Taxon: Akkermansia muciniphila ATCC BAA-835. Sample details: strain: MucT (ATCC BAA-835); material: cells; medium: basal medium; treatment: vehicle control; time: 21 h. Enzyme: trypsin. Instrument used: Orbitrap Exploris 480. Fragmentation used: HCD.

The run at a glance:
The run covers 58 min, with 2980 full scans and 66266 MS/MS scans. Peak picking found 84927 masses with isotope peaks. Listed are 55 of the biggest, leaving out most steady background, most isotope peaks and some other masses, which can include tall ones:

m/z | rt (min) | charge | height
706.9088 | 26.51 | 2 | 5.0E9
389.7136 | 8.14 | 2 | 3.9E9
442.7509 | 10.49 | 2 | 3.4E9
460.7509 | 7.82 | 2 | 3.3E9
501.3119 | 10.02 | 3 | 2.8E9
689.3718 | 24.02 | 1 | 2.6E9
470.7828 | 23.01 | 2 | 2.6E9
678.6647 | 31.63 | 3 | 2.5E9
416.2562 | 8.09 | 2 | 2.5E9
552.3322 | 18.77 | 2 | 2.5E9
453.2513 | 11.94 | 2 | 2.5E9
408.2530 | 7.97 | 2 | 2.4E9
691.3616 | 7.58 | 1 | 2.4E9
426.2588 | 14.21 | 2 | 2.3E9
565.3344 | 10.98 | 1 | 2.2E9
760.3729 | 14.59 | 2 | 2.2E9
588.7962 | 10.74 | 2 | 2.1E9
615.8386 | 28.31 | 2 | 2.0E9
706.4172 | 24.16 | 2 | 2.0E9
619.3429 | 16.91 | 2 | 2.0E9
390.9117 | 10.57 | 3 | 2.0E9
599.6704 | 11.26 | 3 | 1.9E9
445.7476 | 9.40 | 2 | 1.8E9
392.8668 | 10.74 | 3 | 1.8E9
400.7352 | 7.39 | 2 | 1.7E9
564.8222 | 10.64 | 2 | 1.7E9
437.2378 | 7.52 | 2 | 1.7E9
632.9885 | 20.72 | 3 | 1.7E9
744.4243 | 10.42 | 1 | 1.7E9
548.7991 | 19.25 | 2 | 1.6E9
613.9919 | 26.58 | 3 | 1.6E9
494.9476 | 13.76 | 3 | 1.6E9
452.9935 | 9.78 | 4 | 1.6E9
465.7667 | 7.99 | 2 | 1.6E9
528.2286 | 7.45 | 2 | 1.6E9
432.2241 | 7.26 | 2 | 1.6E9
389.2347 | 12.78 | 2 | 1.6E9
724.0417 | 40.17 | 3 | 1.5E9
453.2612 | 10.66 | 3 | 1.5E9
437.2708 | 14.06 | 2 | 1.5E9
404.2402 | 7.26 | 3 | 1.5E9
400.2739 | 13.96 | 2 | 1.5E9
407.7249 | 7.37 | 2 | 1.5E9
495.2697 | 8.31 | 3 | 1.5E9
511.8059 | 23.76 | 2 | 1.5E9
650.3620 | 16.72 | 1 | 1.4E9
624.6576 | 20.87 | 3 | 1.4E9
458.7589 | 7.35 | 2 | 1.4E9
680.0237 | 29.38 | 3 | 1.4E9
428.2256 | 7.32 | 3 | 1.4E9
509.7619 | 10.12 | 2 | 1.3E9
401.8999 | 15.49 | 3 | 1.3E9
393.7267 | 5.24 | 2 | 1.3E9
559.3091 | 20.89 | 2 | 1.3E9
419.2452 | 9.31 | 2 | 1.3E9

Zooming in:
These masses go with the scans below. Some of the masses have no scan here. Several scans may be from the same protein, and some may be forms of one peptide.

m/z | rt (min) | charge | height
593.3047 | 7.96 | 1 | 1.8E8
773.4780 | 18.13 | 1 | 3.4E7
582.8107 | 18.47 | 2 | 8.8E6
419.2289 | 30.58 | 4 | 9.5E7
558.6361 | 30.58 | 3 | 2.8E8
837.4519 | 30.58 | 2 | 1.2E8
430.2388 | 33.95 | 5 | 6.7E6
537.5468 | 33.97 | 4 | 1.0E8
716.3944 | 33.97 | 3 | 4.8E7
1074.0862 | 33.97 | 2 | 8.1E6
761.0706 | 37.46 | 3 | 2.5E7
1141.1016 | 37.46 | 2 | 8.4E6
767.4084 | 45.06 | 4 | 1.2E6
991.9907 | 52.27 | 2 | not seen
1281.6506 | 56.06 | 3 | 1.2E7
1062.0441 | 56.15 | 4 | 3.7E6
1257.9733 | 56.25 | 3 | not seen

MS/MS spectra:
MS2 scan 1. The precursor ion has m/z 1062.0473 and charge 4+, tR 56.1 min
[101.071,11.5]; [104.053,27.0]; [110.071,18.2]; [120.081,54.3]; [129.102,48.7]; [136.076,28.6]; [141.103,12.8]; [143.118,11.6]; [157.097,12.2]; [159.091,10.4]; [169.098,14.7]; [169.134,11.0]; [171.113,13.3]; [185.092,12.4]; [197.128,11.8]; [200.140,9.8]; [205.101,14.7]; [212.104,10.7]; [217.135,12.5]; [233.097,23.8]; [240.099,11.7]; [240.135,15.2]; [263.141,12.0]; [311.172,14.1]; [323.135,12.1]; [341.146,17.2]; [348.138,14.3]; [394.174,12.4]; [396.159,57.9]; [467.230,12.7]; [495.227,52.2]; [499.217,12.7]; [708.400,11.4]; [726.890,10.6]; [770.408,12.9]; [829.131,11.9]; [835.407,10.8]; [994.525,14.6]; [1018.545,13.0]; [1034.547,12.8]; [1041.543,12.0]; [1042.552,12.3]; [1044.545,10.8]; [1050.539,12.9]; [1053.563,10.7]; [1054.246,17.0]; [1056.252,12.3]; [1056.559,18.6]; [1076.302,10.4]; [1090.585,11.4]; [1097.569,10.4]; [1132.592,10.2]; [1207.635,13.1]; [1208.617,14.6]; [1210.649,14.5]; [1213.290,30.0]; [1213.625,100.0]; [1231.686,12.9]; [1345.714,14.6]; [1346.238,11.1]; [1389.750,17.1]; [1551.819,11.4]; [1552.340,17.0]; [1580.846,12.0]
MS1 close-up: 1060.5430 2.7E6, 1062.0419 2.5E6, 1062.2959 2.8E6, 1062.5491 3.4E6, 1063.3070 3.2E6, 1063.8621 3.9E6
Best candidate: TMYVIPFCMGPLDSPLAKIGIEITDSPYVVTNMRIMTK
How sure: 90%
Marked peaks:
1213.63	y33³⁺ 13C
396.16	b3
120.08	F immonium
495.23	b4
129.10	y1-H2O
1213.29	y33³⁺
136.08	Y immonium
104.05	M immonium
233.10	b2
205.10	a2
994.53	y8
1345.71	y24²⁺
348.14	int(PFC)
770.41	y13²⁺
467.23	a4
1551.82	y28²⁺
726.89	y12²⁺
1097.57	y30³⁺
1132.59	y20-NH3²⁺

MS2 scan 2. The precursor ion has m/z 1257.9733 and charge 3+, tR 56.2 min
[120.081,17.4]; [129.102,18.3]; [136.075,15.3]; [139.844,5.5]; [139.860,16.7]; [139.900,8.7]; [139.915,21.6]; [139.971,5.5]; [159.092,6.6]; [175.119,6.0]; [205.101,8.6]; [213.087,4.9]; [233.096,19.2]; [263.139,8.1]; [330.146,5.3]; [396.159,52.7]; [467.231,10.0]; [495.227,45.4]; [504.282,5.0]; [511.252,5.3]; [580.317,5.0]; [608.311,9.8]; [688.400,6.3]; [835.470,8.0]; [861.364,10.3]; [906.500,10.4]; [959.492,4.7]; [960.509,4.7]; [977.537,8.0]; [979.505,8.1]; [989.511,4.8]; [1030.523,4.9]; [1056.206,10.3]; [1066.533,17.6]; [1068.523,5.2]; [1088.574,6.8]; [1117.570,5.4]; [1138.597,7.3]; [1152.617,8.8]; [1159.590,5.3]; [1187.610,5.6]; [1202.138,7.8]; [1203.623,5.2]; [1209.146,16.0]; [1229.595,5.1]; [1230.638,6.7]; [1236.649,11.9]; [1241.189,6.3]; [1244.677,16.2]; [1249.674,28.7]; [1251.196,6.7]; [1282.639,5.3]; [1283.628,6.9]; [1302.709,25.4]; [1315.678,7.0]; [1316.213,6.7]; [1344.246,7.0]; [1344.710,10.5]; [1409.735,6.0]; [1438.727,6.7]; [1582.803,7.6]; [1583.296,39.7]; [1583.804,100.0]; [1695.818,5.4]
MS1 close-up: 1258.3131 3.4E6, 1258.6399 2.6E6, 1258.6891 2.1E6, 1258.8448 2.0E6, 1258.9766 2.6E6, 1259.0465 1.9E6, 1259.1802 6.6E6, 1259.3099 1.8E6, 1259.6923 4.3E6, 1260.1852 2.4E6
Against scan 1, this peptide measures about 473.26 Da lighter. The peaks in common include scan 1's b2, b3 and b4.
Best candidate: TMYVIPFCMGPLDSPLAKIGIEITDSPYVVTNMR
How sure: 60%
Marked peaks:
396.16	b3
495.23	b4
233.10	b2
1066.53	y9
120.08	F immonium
136.08	Y immonium
1236.65	b23-H2O²⁺
467.23	a4
608.31	b5
1152.62	y21²⁺
205.10	a2
979.51	y8
1582.80	y29²⁺
175.12	y1
580.32	a5
1030.52	b19-H2O²⁺

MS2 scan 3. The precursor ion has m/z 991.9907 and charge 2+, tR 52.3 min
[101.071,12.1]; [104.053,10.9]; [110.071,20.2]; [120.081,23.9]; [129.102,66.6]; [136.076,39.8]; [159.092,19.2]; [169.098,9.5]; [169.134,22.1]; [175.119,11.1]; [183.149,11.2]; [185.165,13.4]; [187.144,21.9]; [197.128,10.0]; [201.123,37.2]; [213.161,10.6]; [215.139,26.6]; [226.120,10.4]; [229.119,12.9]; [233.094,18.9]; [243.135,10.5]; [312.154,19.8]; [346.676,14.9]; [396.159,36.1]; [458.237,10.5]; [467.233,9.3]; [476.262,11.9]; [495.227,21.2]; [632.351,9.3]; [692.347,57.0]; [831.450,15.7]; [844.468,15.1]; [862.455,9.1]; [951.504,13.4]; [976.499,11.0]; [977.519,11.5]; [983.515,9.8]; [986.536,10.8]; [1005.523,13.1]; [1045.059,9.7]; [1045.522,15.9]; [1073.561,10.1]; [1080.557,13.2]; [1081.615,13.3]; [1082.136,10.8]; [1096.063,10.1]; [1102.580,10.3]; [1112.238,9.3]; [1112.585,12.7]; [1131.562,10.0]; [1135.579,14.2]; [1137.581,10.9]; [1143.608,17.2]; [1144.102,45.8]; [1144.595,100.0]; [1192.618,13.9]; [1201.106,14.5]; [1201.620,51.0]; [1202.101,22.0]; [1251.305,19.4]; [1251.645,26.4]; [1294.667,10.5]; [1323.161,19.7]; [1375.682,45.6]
Relative to scan 1, the neutral mass is about 2262.19 Da lighter. Shared peaks include that scan's b2, b3 and b4.
Best candidate: TMYVIPFCMGPLDSPLAK
How sure: 90%
Marked peaks:
129.10	y1-H2O
1375.68	y13
136.08	Y immonium
201.12	y2-NH3
396.16	b3
120.08	F immonium
495.23	b4
233.09	b2
104.05	M immonium
1131.56	y11
467.23	a4

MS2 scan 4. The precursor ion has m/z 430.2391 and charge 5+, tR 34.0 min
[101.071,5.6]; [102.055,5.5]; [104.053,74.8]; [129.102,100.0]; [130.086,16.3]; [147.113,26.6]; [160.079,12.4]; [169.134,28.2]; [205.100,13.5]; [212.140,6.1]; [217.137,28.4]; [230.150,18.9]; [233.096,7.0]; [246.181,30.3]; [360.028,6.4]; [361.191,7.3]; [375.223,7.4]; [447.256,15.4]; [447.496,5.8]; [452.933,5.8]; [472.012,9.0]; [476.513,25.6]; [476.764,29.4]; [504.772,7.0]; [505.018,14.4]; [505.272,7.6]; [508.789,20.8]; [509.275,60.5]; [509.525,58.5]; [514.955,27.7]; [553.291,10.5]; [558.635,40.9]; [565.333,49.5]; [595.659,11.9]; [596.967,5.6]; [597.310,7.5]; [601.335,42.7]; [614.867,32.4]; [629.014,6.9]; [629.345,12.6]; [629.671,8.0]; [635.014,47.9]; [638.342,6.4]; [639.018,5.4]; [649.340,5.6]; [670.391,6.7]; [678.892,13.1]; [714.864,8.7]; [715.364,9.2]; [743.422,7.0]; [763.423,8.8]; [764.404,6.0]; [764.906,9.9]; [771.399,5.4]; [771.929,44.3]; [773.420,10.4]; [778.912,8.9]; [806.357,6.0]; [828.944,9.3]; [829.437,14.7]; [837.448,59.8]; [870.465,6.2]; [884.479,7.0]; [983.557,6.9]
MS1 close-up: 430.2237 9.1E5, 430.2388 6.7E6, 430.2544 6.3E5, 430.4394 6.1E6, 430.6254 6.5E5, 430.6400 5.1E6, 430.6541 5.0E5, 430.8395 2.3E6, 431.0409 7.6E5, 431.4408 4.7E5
Best candidate: IMTKMGEQVLKRLEDEVK
How sure: 99%
Marked peaks:
129.10	y1-H2O
104.05	M immonium
837.45	y14²⁺
565.33	y9²⁺
635.01	y16³⁺
771.93	y13²⁺
601.34	y15³⁺
558.64	y14³⁺
614.87	y10²⁺
246.18	y2
217.14	a2
514.96	y13³⁺
147.11	y1
508.79	y8²⁺
230.15	int(TK)
130.09	y1-NH3
205.10	int(MT-CO)
678.89	y11²⁺
375.22	y3
361.19	int(MTK)
743.42	y12²⁺
233.10	int(MT)
870.47	y7-H2O
212.14	int(TK-H2O)
452.93	y11³⁺
101.07	Q immonium
102.06	E immonium

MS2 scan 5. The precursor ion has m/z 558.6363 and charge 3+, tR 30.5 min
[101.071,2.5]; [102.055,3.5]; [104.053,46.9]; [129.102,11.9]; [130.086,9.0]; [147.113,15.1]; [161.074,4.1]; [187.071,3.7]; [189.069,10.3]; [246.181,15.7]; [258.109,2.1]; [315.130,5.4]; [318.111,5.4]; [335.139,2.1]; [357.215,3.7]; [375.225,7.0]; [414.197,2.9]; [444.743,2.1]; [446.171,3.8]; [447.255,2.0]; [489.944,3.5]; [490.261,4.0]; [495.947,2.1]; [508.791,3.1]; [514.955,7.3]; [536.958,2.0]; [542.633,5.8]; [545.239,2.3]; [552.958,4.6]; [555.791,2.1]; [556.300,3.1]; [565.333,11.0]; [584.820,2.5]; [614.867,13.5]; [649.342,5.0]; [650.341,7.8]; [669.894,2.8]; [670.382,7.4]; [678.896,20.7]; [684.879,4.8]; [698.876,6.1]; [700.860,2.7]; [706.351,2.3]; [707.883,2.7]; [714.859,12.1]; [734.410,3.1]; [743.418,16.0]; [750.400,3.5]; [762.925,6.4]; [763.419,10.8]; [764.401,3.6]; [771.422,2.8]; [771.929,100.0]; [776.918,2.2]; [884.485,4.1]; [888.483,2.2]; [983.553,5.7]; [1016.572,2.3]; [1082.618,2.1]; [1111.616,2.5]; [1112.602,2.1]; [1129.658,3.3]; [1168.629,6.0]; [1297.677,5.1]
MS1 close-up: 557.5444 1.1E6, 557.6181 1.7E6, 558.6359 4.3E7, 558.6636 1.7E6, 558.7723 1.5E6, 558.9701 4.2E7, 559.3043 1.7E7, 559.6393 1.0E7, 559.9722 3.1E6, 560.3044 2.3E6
Compared with scan 4, the neutral mass is about 473.27 Da lighter. The peaks in common include scan 4's y3, y8²⁺, y9²⁺, y10²⁺, y11²⁺, y12²⁺, y13²⁺ and y13³⁺.
Best candidate: MGEQVLKRLEDEVK
How sure: 99%
Marked peaks:
771.93	y13²⁺
104.05	M immonium
678.90	y11²⁺
743.42	y12²⁺
246.18	y2
147.11	y1
614.87	y10²⁺
714.86	b12²⁺
129.10	y1-H2O
565.33	y9²⁺
763.42	y13-NH3²⁺
189.07	b2
130.09	y1-NH3
650.34	b11²⁺
670.38	y11-NH3²⁺
514.96	y13³⁺
375.23	y3
762.93	y13-H2O²⁺
315.13	int(GEQ)
318.11	b3
552.96	precursor-NH3³⁺
161.07	a2
446.17	b4
187.07	int(GE)
357.22	y3-H2O
764.40	b13²⁺
102.06	E immonium
1129.66	y9
734.41	y12-H2O²⁺
508.79	y8²⁺
414.20	int(GEQV)
669.89	y11-H2O²⁺
101.07	Q immonium
1016.57	y8
706.35	b12-NH3²⁺
545.24	b5
888.48	y7
258.11	int(EQ)
444.74	y7²⁺
495.95	y12³⁺

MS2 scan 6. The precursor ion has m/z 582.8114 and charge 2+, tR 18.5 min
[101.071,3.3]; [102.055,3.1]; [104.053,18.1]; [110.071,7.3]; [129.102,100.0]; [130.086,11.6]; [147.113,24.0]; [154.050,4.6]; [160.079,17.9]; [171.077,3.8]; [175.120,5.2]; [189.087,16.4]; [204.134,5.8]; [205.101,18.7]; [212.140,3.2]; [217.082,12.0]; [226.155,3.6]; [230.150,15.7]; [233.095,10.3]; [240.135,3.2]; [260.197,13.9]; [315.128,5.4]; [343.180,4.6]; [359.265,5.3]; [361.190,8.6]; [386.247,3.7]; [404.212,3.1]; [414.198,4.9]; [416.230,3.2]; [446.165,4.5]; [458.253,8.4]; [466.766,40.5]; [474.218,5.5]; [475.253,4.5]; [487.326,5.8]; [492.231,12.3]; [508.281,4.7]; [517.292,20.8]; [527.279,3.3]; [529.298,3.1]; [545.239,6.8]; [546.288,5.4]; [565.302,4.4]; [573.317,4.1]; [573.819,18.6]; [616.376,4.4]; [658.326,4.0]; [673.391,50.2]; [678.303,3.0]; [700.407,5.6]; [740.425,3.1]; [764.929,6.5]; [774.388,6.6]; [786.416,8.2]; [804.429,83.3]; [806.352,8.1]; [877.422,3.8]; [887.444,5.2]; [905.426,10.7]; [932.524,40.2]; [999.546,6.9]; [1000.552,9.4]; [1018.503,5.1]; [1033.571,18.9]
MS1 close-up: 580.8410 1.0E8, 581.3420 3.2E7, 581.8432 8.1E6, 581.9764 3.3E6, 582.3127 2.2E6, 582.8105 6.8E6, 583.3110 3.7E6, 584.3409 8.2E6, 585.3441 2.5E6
Best candidate: MTKMGEQVLK
How sure: 99%
Marked peaks:
129.10	y1-H2O
804.43	y7
673.39	y6
466.77	y8²⁺
932.52	y8
147.11	y1
517.29	y9²⁺
1033.57	y9
205.10	a2
104.05	M immonium
230.15	int(TK)
260.20	y2
492.23	b4
130.09	y1-NH3
905.43	b8
233.10	b2
361.19	b3
458.25	y8-NH3²⁺
786.42	y7-H2O
806.35	b7
487.33	y4
474.22	b4-H2O
315.13	int(GEQ)
359.27	y3
1018.50	b9
414.20	int(GEQV)
508.28	y9-H2O²⁺
343.18	b3-H2O
877.42	a8
101.07	Q immonium
212.14	int(TK-H2O)
102.06	E immonium

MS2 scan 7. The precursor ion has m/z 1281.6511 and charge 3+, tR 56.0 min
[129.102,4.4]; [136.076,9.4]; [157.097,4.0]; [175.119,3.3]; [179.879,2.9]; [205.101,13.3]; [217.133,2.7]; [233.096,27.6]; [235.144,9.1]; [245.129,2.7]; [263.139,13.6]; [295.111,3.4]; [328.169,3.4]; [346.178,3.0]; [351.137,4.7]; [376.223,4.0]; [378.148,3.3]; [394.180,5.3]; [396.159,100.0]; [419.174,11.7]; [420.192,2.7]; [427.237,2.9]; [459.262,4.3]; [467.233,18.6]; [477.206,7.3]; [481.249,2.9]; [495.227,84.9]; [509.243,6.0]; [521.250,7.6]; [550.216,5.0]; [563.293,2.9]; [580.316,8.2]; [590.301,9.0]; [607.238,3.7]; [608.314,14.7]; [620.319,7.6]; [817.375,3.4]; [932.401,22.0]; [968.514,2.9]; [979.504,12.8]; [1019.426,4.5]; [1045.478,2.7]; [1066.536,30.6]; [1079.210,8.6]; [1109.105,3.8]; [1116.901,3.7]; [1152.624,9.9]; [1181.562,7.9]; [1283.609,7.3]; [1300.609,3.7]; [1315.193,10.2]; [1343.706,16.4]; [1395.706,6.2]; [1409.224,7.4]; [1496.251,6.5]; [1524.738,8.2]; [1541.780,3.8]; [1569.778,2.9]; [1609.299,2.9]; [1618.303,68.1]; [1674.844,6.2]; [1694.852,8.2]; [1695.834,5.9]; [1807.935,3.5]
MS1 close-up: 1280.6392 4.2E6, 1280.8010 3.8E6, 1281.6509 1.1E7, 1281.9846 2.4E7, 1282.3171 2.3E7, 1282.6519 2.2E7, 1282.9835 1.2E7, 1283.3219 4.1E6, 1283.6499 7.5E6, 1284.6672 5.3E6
Relative to scan 1, this peptide measures about 402.23 Da lighter. Shared peaks include that scan's b2, b3 and b4.
Best candidate: TMYVIPFC[+71.0371]MGPLDSPLAKIGIEITDSPYVVTNMR
How sure: 90%
Marked peaks:
396.16	b3
495.23	b4
1618.30	y29²⁺
1066.54	y9
233.10	b2
467.23	a4
1343.71	y25²⁺
608.31	b5
263.14	int(YV)
205.10	a2
979.50	y8
419.17	int(PFC[+71.0371])
1315.19	y24²⁺
1152.62	y21²⁺
136.08	Y immonium
235.14	int(YV-CO)
590.30	b5-H2O
1694.85	y15
580.32	a5
1524.74	y13
1181.56	y10
521.25	y4
620.32	y5
1409.22	y26²⁺
1496.25	y27²⁺
1395.71	y12
1674.84	y30²⁺
394.18	int(MYV)
550.22	int(PFC[+71.0371]M)
459.26	int(PYVV)
376.22	int(YVI)
1109.11	y20²⁺
607.24	int(PFC[+71.0371]MG)
1807.94	y16
295.11	int(MY)
378.15	b3-H2O
175.12	y1
1609.30	y29-H2O²⁺
968.51	y17²⁺
481.25	y8-H2O²⁺
1569.78	y28²⁺
217.13	int(PF-CO)
245.13	int(PF)

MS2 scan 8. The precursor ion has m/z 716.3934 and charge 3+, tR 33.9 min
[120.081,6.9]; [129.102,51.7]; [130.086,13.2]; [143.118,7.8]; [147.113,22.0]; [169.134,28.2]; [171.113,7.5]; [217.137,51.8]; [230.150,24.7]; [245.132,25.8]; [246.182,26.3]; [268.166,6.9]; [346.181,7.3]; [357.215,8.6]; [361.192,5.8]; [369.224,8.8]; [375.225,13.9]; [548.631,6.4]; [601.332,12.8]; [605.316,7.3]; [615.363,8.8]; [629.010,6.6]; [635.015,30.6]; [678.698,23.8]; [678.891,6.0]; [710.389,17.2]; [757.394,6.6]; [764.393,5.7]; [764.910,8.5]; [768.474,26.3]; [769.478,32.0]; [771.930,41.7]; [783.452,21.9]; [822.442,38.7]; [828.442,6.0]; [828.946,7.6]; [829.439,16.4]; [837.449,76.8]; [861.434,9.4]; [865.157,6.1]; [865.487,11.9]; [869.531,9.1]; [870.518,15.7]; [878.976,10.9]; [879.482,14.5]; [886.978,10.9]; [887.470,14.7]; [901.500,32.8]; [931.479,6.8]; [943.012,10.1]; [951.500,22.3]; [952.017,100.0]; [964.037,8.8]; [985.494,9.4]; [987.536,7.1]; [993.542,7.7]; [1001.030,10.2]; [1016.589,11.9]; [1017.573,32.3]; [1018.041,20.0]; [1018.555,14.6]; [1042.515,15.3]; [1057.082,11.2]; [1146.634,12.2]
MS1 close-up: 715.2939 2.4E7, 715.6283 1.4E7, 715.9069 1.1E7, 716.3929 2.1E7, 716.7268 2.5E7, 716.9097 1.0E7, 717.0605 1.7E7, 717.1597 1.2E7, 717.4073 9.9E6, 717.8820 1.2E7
The same neutral mass as scan 4, at another charge and at about the same time. The peaks in common include that scan's y1, y2, y3, y11²⁺, y13²⁺, y14²⁺, y15³⁺ and y16³⁺.
Best candidate: IMTKMGEQVLKRLEDEVK
How sure: 99%
Marked peaks:
952.02	y16²⁺
837.45	y14²⁺
217.14	a2
129.10	y1-H2O
771.93	y13²⁺
901.50	y15²⁺
635.02	y16³⁺
246.18	y2
245.13	b2
230.15	int(TK)
678.70	y17³⁺
951.50	b16²⁺
147.11	y1
710.39	precursor-H2O³⁺
375.23	y3
130.09	y1-NH3
601.33	y15³⁺
1016.59	y8
886.98	b15²⁺
1001.03	b17²⁺
943.01	y16-H2O²⁺
357.22	y3-H2O
828.95	y14-NH3²⁺
605.32	b5
346.18	b3
828.44	y14-H2O²⁺
678.89	y11²⁺
361.19	int(MTK)
Apparently also in the isolation window: KITIPDPNNIGPMTTWPPR, 3+, precursor 716.72. Ions: y3 369.22, y8 985.49, b9 993.54, y9 1042.52

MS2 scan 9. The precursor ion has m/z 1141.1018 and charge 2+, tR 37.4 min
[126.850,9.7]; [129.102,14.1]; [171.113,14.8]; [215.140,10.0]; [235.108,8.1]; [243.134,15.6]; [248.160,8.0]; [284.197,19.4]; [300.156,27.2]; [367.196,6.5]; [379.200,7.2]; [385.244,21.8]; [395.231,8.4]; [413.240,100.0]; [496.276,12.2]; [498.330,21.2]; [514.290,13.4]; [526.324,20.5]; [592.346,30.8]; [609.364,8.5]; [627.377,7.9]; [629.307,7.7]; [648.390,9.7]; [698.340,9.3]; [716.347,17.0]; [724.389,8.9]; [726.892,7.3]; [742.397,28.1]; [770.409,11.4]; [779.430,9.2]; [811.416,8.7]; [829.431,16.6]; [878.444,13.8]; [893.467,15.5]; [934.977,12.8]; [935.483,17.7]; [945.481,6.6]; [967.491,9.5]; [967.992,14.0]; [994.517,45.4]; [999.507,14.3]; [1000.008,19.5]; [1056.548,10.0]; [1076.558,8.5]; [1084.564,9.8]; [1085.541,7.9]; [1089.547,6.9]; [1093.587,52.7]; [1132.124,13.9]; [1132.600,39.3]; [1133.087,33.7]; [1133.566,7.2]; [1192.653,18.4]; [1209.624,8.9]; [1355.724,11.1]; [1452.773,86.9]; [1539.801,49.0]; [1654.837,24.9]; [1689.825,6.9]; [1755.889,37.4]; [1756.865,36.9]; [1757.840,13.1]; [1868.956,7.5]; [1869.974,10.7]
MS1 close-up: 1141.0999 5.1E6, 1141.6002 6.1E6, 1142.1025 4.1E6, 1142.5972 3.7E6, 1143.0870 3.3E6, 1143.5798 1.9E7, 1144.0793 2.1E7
Against scan 1, the neutral mass is about 1963.97 Da lighter. The peaks in common include that scan's y8, y12²⁺ and y13²⁺.
Best candidate: IGIEITDSPYVVTNMRIMTK
How sure: 99%
Marked peaks:
413.24	b4
1452.77	y12
1093.59	y9
1539.80	y13
994.52	y8
1132.60	precursor-NH3²⁺
1755.89	y15
742.40	b7
300.16	int(GIE)
1654.84	y14
385.24	a4
498.33	a5
526.32	b5
1000.01	y17²⁺ 13C
284.20	b3
1192.65	y10
829.43	b8
243.13	int(IE)
893.47	y7
171.11	b2
999.51	y17²⁺
129.10	y1-H2O
878.44	y15²⁺
934.98	y16²⁺
770.41	y13²⁺
1355.72	y11
1869.97	y16 13C
215.14	int(IT)
1084.56	y19²⁺
648.39	y5
779.43	y6
724.39	b7-H2O
811.42	b8-H2O
609.36	b6-H2O
1076.56	y9-NH3
395.23	b4-H2O
248.16	y2
627.38	b6
1868.96	y16
726.89	y12²⁺
379.20	y3
1089.55	b10
Apparently also in the isolation window: SFLPTIFEHPYEIDPKYGK, 2+, precursor 1141.08. Ions: b2 235.11, y3 367.20, y5 592.35, b8 935.48, y10 1209.62, b14 1689.83

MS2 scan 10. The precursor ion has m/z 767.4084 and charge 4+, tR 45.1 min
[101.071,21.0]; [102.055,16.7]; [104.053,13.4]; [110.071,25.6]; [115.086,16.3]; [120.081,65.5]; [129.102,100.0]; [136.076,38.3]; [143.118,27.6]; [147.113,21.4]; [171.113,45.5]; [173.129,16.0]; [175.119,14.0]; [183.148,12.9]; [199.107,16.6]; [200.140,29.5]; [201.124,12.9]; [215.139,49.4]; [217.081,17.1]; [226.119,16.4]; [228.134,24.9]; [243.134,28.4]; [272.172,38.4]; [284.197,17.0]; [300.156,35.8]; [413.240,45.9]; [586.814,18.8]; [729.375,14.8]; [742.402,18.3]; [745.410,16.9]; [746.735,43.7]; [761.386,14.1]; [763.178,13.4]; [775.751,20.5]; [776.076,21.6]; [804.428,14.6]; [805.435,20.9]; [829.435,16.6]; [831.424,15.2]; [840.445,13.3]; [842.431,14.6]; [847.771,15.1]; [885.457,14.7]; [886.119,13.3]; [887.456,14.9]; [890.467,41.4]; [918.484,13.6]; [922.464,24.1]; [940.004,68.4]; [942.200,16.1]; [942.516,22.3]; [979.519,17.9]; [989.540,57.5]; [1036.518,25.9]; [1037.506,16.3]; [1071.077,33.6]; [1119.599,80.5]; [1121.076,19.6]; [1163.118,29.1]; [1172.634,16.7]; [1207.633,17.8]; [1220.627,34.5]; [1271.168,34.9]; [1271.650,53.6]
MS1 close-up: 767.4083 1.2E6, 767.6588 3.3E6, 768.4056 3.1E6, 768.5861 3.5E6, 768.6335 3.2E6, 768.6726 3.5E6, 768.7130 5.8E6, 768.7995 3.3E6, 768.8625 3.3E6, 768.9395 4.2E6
Against scan 9, the neutral mass is about 785.42 Da heavier. The peaks in common include that scan's b2, b3, b4, b7 and b8. Moved by the same mass, divided by the ion's charge: scan 9's y12²⁺ to 1119.60 (y19²⁺ here), y13²⁺ to 1163.12 (y20²⁺ here), y15²⁺ to 1271.17 (y22²⁺ here).
Best candidate: IGIEITDSPYVVTNMRIMTKMGEQVLK
How sure: 98%
Marked peaks:
129.10	y1-H2O
1119.60	y19²⁺
940.00	y16²⁺
989.54	y17²⁺
215.14	int(IT)
413.24	b4
171.11	b2
746.74	y19³⁺
890.47	y15²⁺
136.08	Y immonium
300.16	int(GIE)
1271.17	y22²⁺
1220.63	y21²⁺
1071.08	y18²⁺
200.14	int(QV-CO)
1163.12	y20²⁺
243.13	int(IE)
143.12	a2
228.13	int(QV)
147.11	y1
101.07	Q immonium
775.75	y20³⁺
742.40	b7
217.08	int(TD)
284.20	b3
102.06	E immonium
829.44	b8
173.13	int(VT-CO)
831.42	y14-NH3²⁺
847.77	y22³⁺
885.46	y23³⁺
804.43	y7
104.05	M immonium
201.12	int(VT)

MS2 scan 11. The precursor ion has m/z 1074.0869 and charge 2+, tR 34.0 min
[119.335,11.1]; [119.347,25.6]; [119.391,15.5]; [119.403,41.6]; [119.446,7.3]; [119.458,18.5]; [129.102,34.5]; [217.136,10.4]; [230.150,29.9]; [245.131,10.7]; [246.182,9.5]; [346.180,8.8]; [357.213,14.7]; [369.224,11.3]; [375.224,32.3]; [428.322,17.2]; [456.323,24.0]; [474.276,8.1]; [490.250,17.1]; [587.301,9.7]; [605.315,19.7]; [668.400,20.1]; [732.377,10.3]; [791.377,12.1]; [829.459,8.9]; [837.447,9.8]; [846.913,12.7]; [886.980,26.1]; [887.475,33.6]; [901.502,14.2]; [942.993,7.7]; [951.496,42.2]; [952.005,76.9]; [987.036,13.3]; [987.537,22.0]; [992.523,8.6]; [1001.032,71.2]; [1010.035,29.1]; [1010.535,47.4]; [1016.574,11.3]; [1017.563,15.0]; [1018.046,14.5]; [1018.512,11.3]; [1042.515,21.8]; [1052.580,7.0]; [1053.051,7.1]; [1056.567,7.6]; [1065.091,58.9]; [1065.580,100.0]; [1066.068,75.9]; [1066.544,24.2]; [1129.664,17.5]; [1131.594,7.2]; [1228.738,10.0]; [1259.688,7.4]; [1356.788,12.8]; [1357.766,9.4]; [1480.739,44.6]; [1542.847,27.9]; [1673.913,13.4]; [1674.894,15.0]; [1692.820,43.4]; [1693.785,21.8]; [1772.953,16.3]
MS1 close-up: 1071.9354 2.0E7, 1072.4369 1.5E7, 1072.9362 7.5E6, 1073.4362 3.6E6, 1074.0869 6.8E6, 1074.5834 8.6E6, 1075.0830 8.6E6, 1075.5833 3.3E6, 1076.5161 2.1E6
Same neutral mass as scan 4, in a different charge state and at about the same time. The peaks in common include that scan's y2, y3 and y14²⁺.
Best candidate: IMTKMGEQVLKRLEDEVK
How sure: 99%
Marked peaks:
1065.58	precursor-NH3²⁺
952.01	y16²⁺
1001.03	b17²⁺
1065.09	precursor-H2O²⁺
951.50	b16²⁺
129.10	y1-H2O
887.48	b15²⁺ 13C
375.22	y3
230.15	int(TK)
1542.85	y13
886.98	b15²⁺
605.32	b5
1129.66	y9
490.25	y4
1772.95	b15
357.21	y3-H2O
901.50	y15²⁺
1673.91	y14
1356.79	y11
791.38	b7
1016.57	y8
1018.51	b9
245.13	b2
217.14	a2
732.38	y6
1228.74	y10
837.45	y14²⁺
587.30	b5-H2O
246.18	y2
829.46	b14²⁺
346.18	b3
992.52	b17-NH3²⁺
474.28	b4
942.99	b16-NH3²⁺
1259.69	b11
1131.59	b10
Apparently also in the isolation window: KITIPDPNNIGPMTTWPPR, 2+, precursor 1074.57. Ions: y3 369.22, b6 668.40, y9 1042.52, y13 1480.74, y15 1692.82

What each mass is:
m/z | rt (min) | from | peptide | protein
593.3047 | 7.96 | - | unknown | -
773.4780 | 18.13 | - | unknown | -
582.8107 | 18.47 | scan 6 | MTKMGEQVLK | pckG
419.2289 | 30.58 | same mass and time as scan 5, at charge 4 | MGEQVLKRLEDEVK | pckG
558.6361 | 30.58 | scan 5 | MGEQVLKRLEDEVK | pckG
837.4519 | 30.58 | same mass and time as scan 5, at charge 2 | MGEQVLKRLEDEVK | pckG
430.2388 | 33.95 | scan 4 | IMTKMGEQVLKRLEDEVK | pckG
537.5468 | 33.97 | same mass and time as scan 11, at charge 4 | IMTKMGEQVLKRLEDEVK | pckG
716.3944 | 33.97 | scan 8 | IMTKMGEQVLKRLEDEVK | pckG
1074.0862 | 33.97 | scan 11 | IMTKMGEQVLKRLEDEVK | pckG
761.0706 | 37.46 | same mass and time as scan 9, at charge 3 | IGIEITDSPYVVTNMRIMTK | pckG
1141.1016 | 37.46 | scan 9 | IGIEITDSPYVVTNMRIMTK | pckG
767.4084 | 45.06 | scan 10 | IGIEITDSPYVVTNMRIMTKMGEQVLK | pckG
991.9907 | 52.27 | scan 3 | TMYVIPFCMGPLDSPLAK | pckG
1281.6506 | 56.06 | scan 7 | TMYVIPFC[+71.0371]MGPLDSPLAKIGIEITDSPYVVTNMR | pckG
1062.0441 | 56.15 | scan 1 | TMYVIPFCMGPLDSPLAKIGIEITDSPYVVTNMRIMTK | pckG
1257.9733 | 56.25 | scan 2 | TMYVIPFCMGPLDSPLAKIGIEITDSPYVVTNMR (uncertain) | pckG, if the peptide is right

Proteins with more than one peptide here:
- Scans 1, 3, 4, 5, 6, 7, 8, 9, 10 and 11: 8 peptides of Phosphoenolpyruvate carboxykinase [GTP] (pckG, B2URF0). These scans cover residues 113-164 of its 608 residues. Scan 2 may belong here too.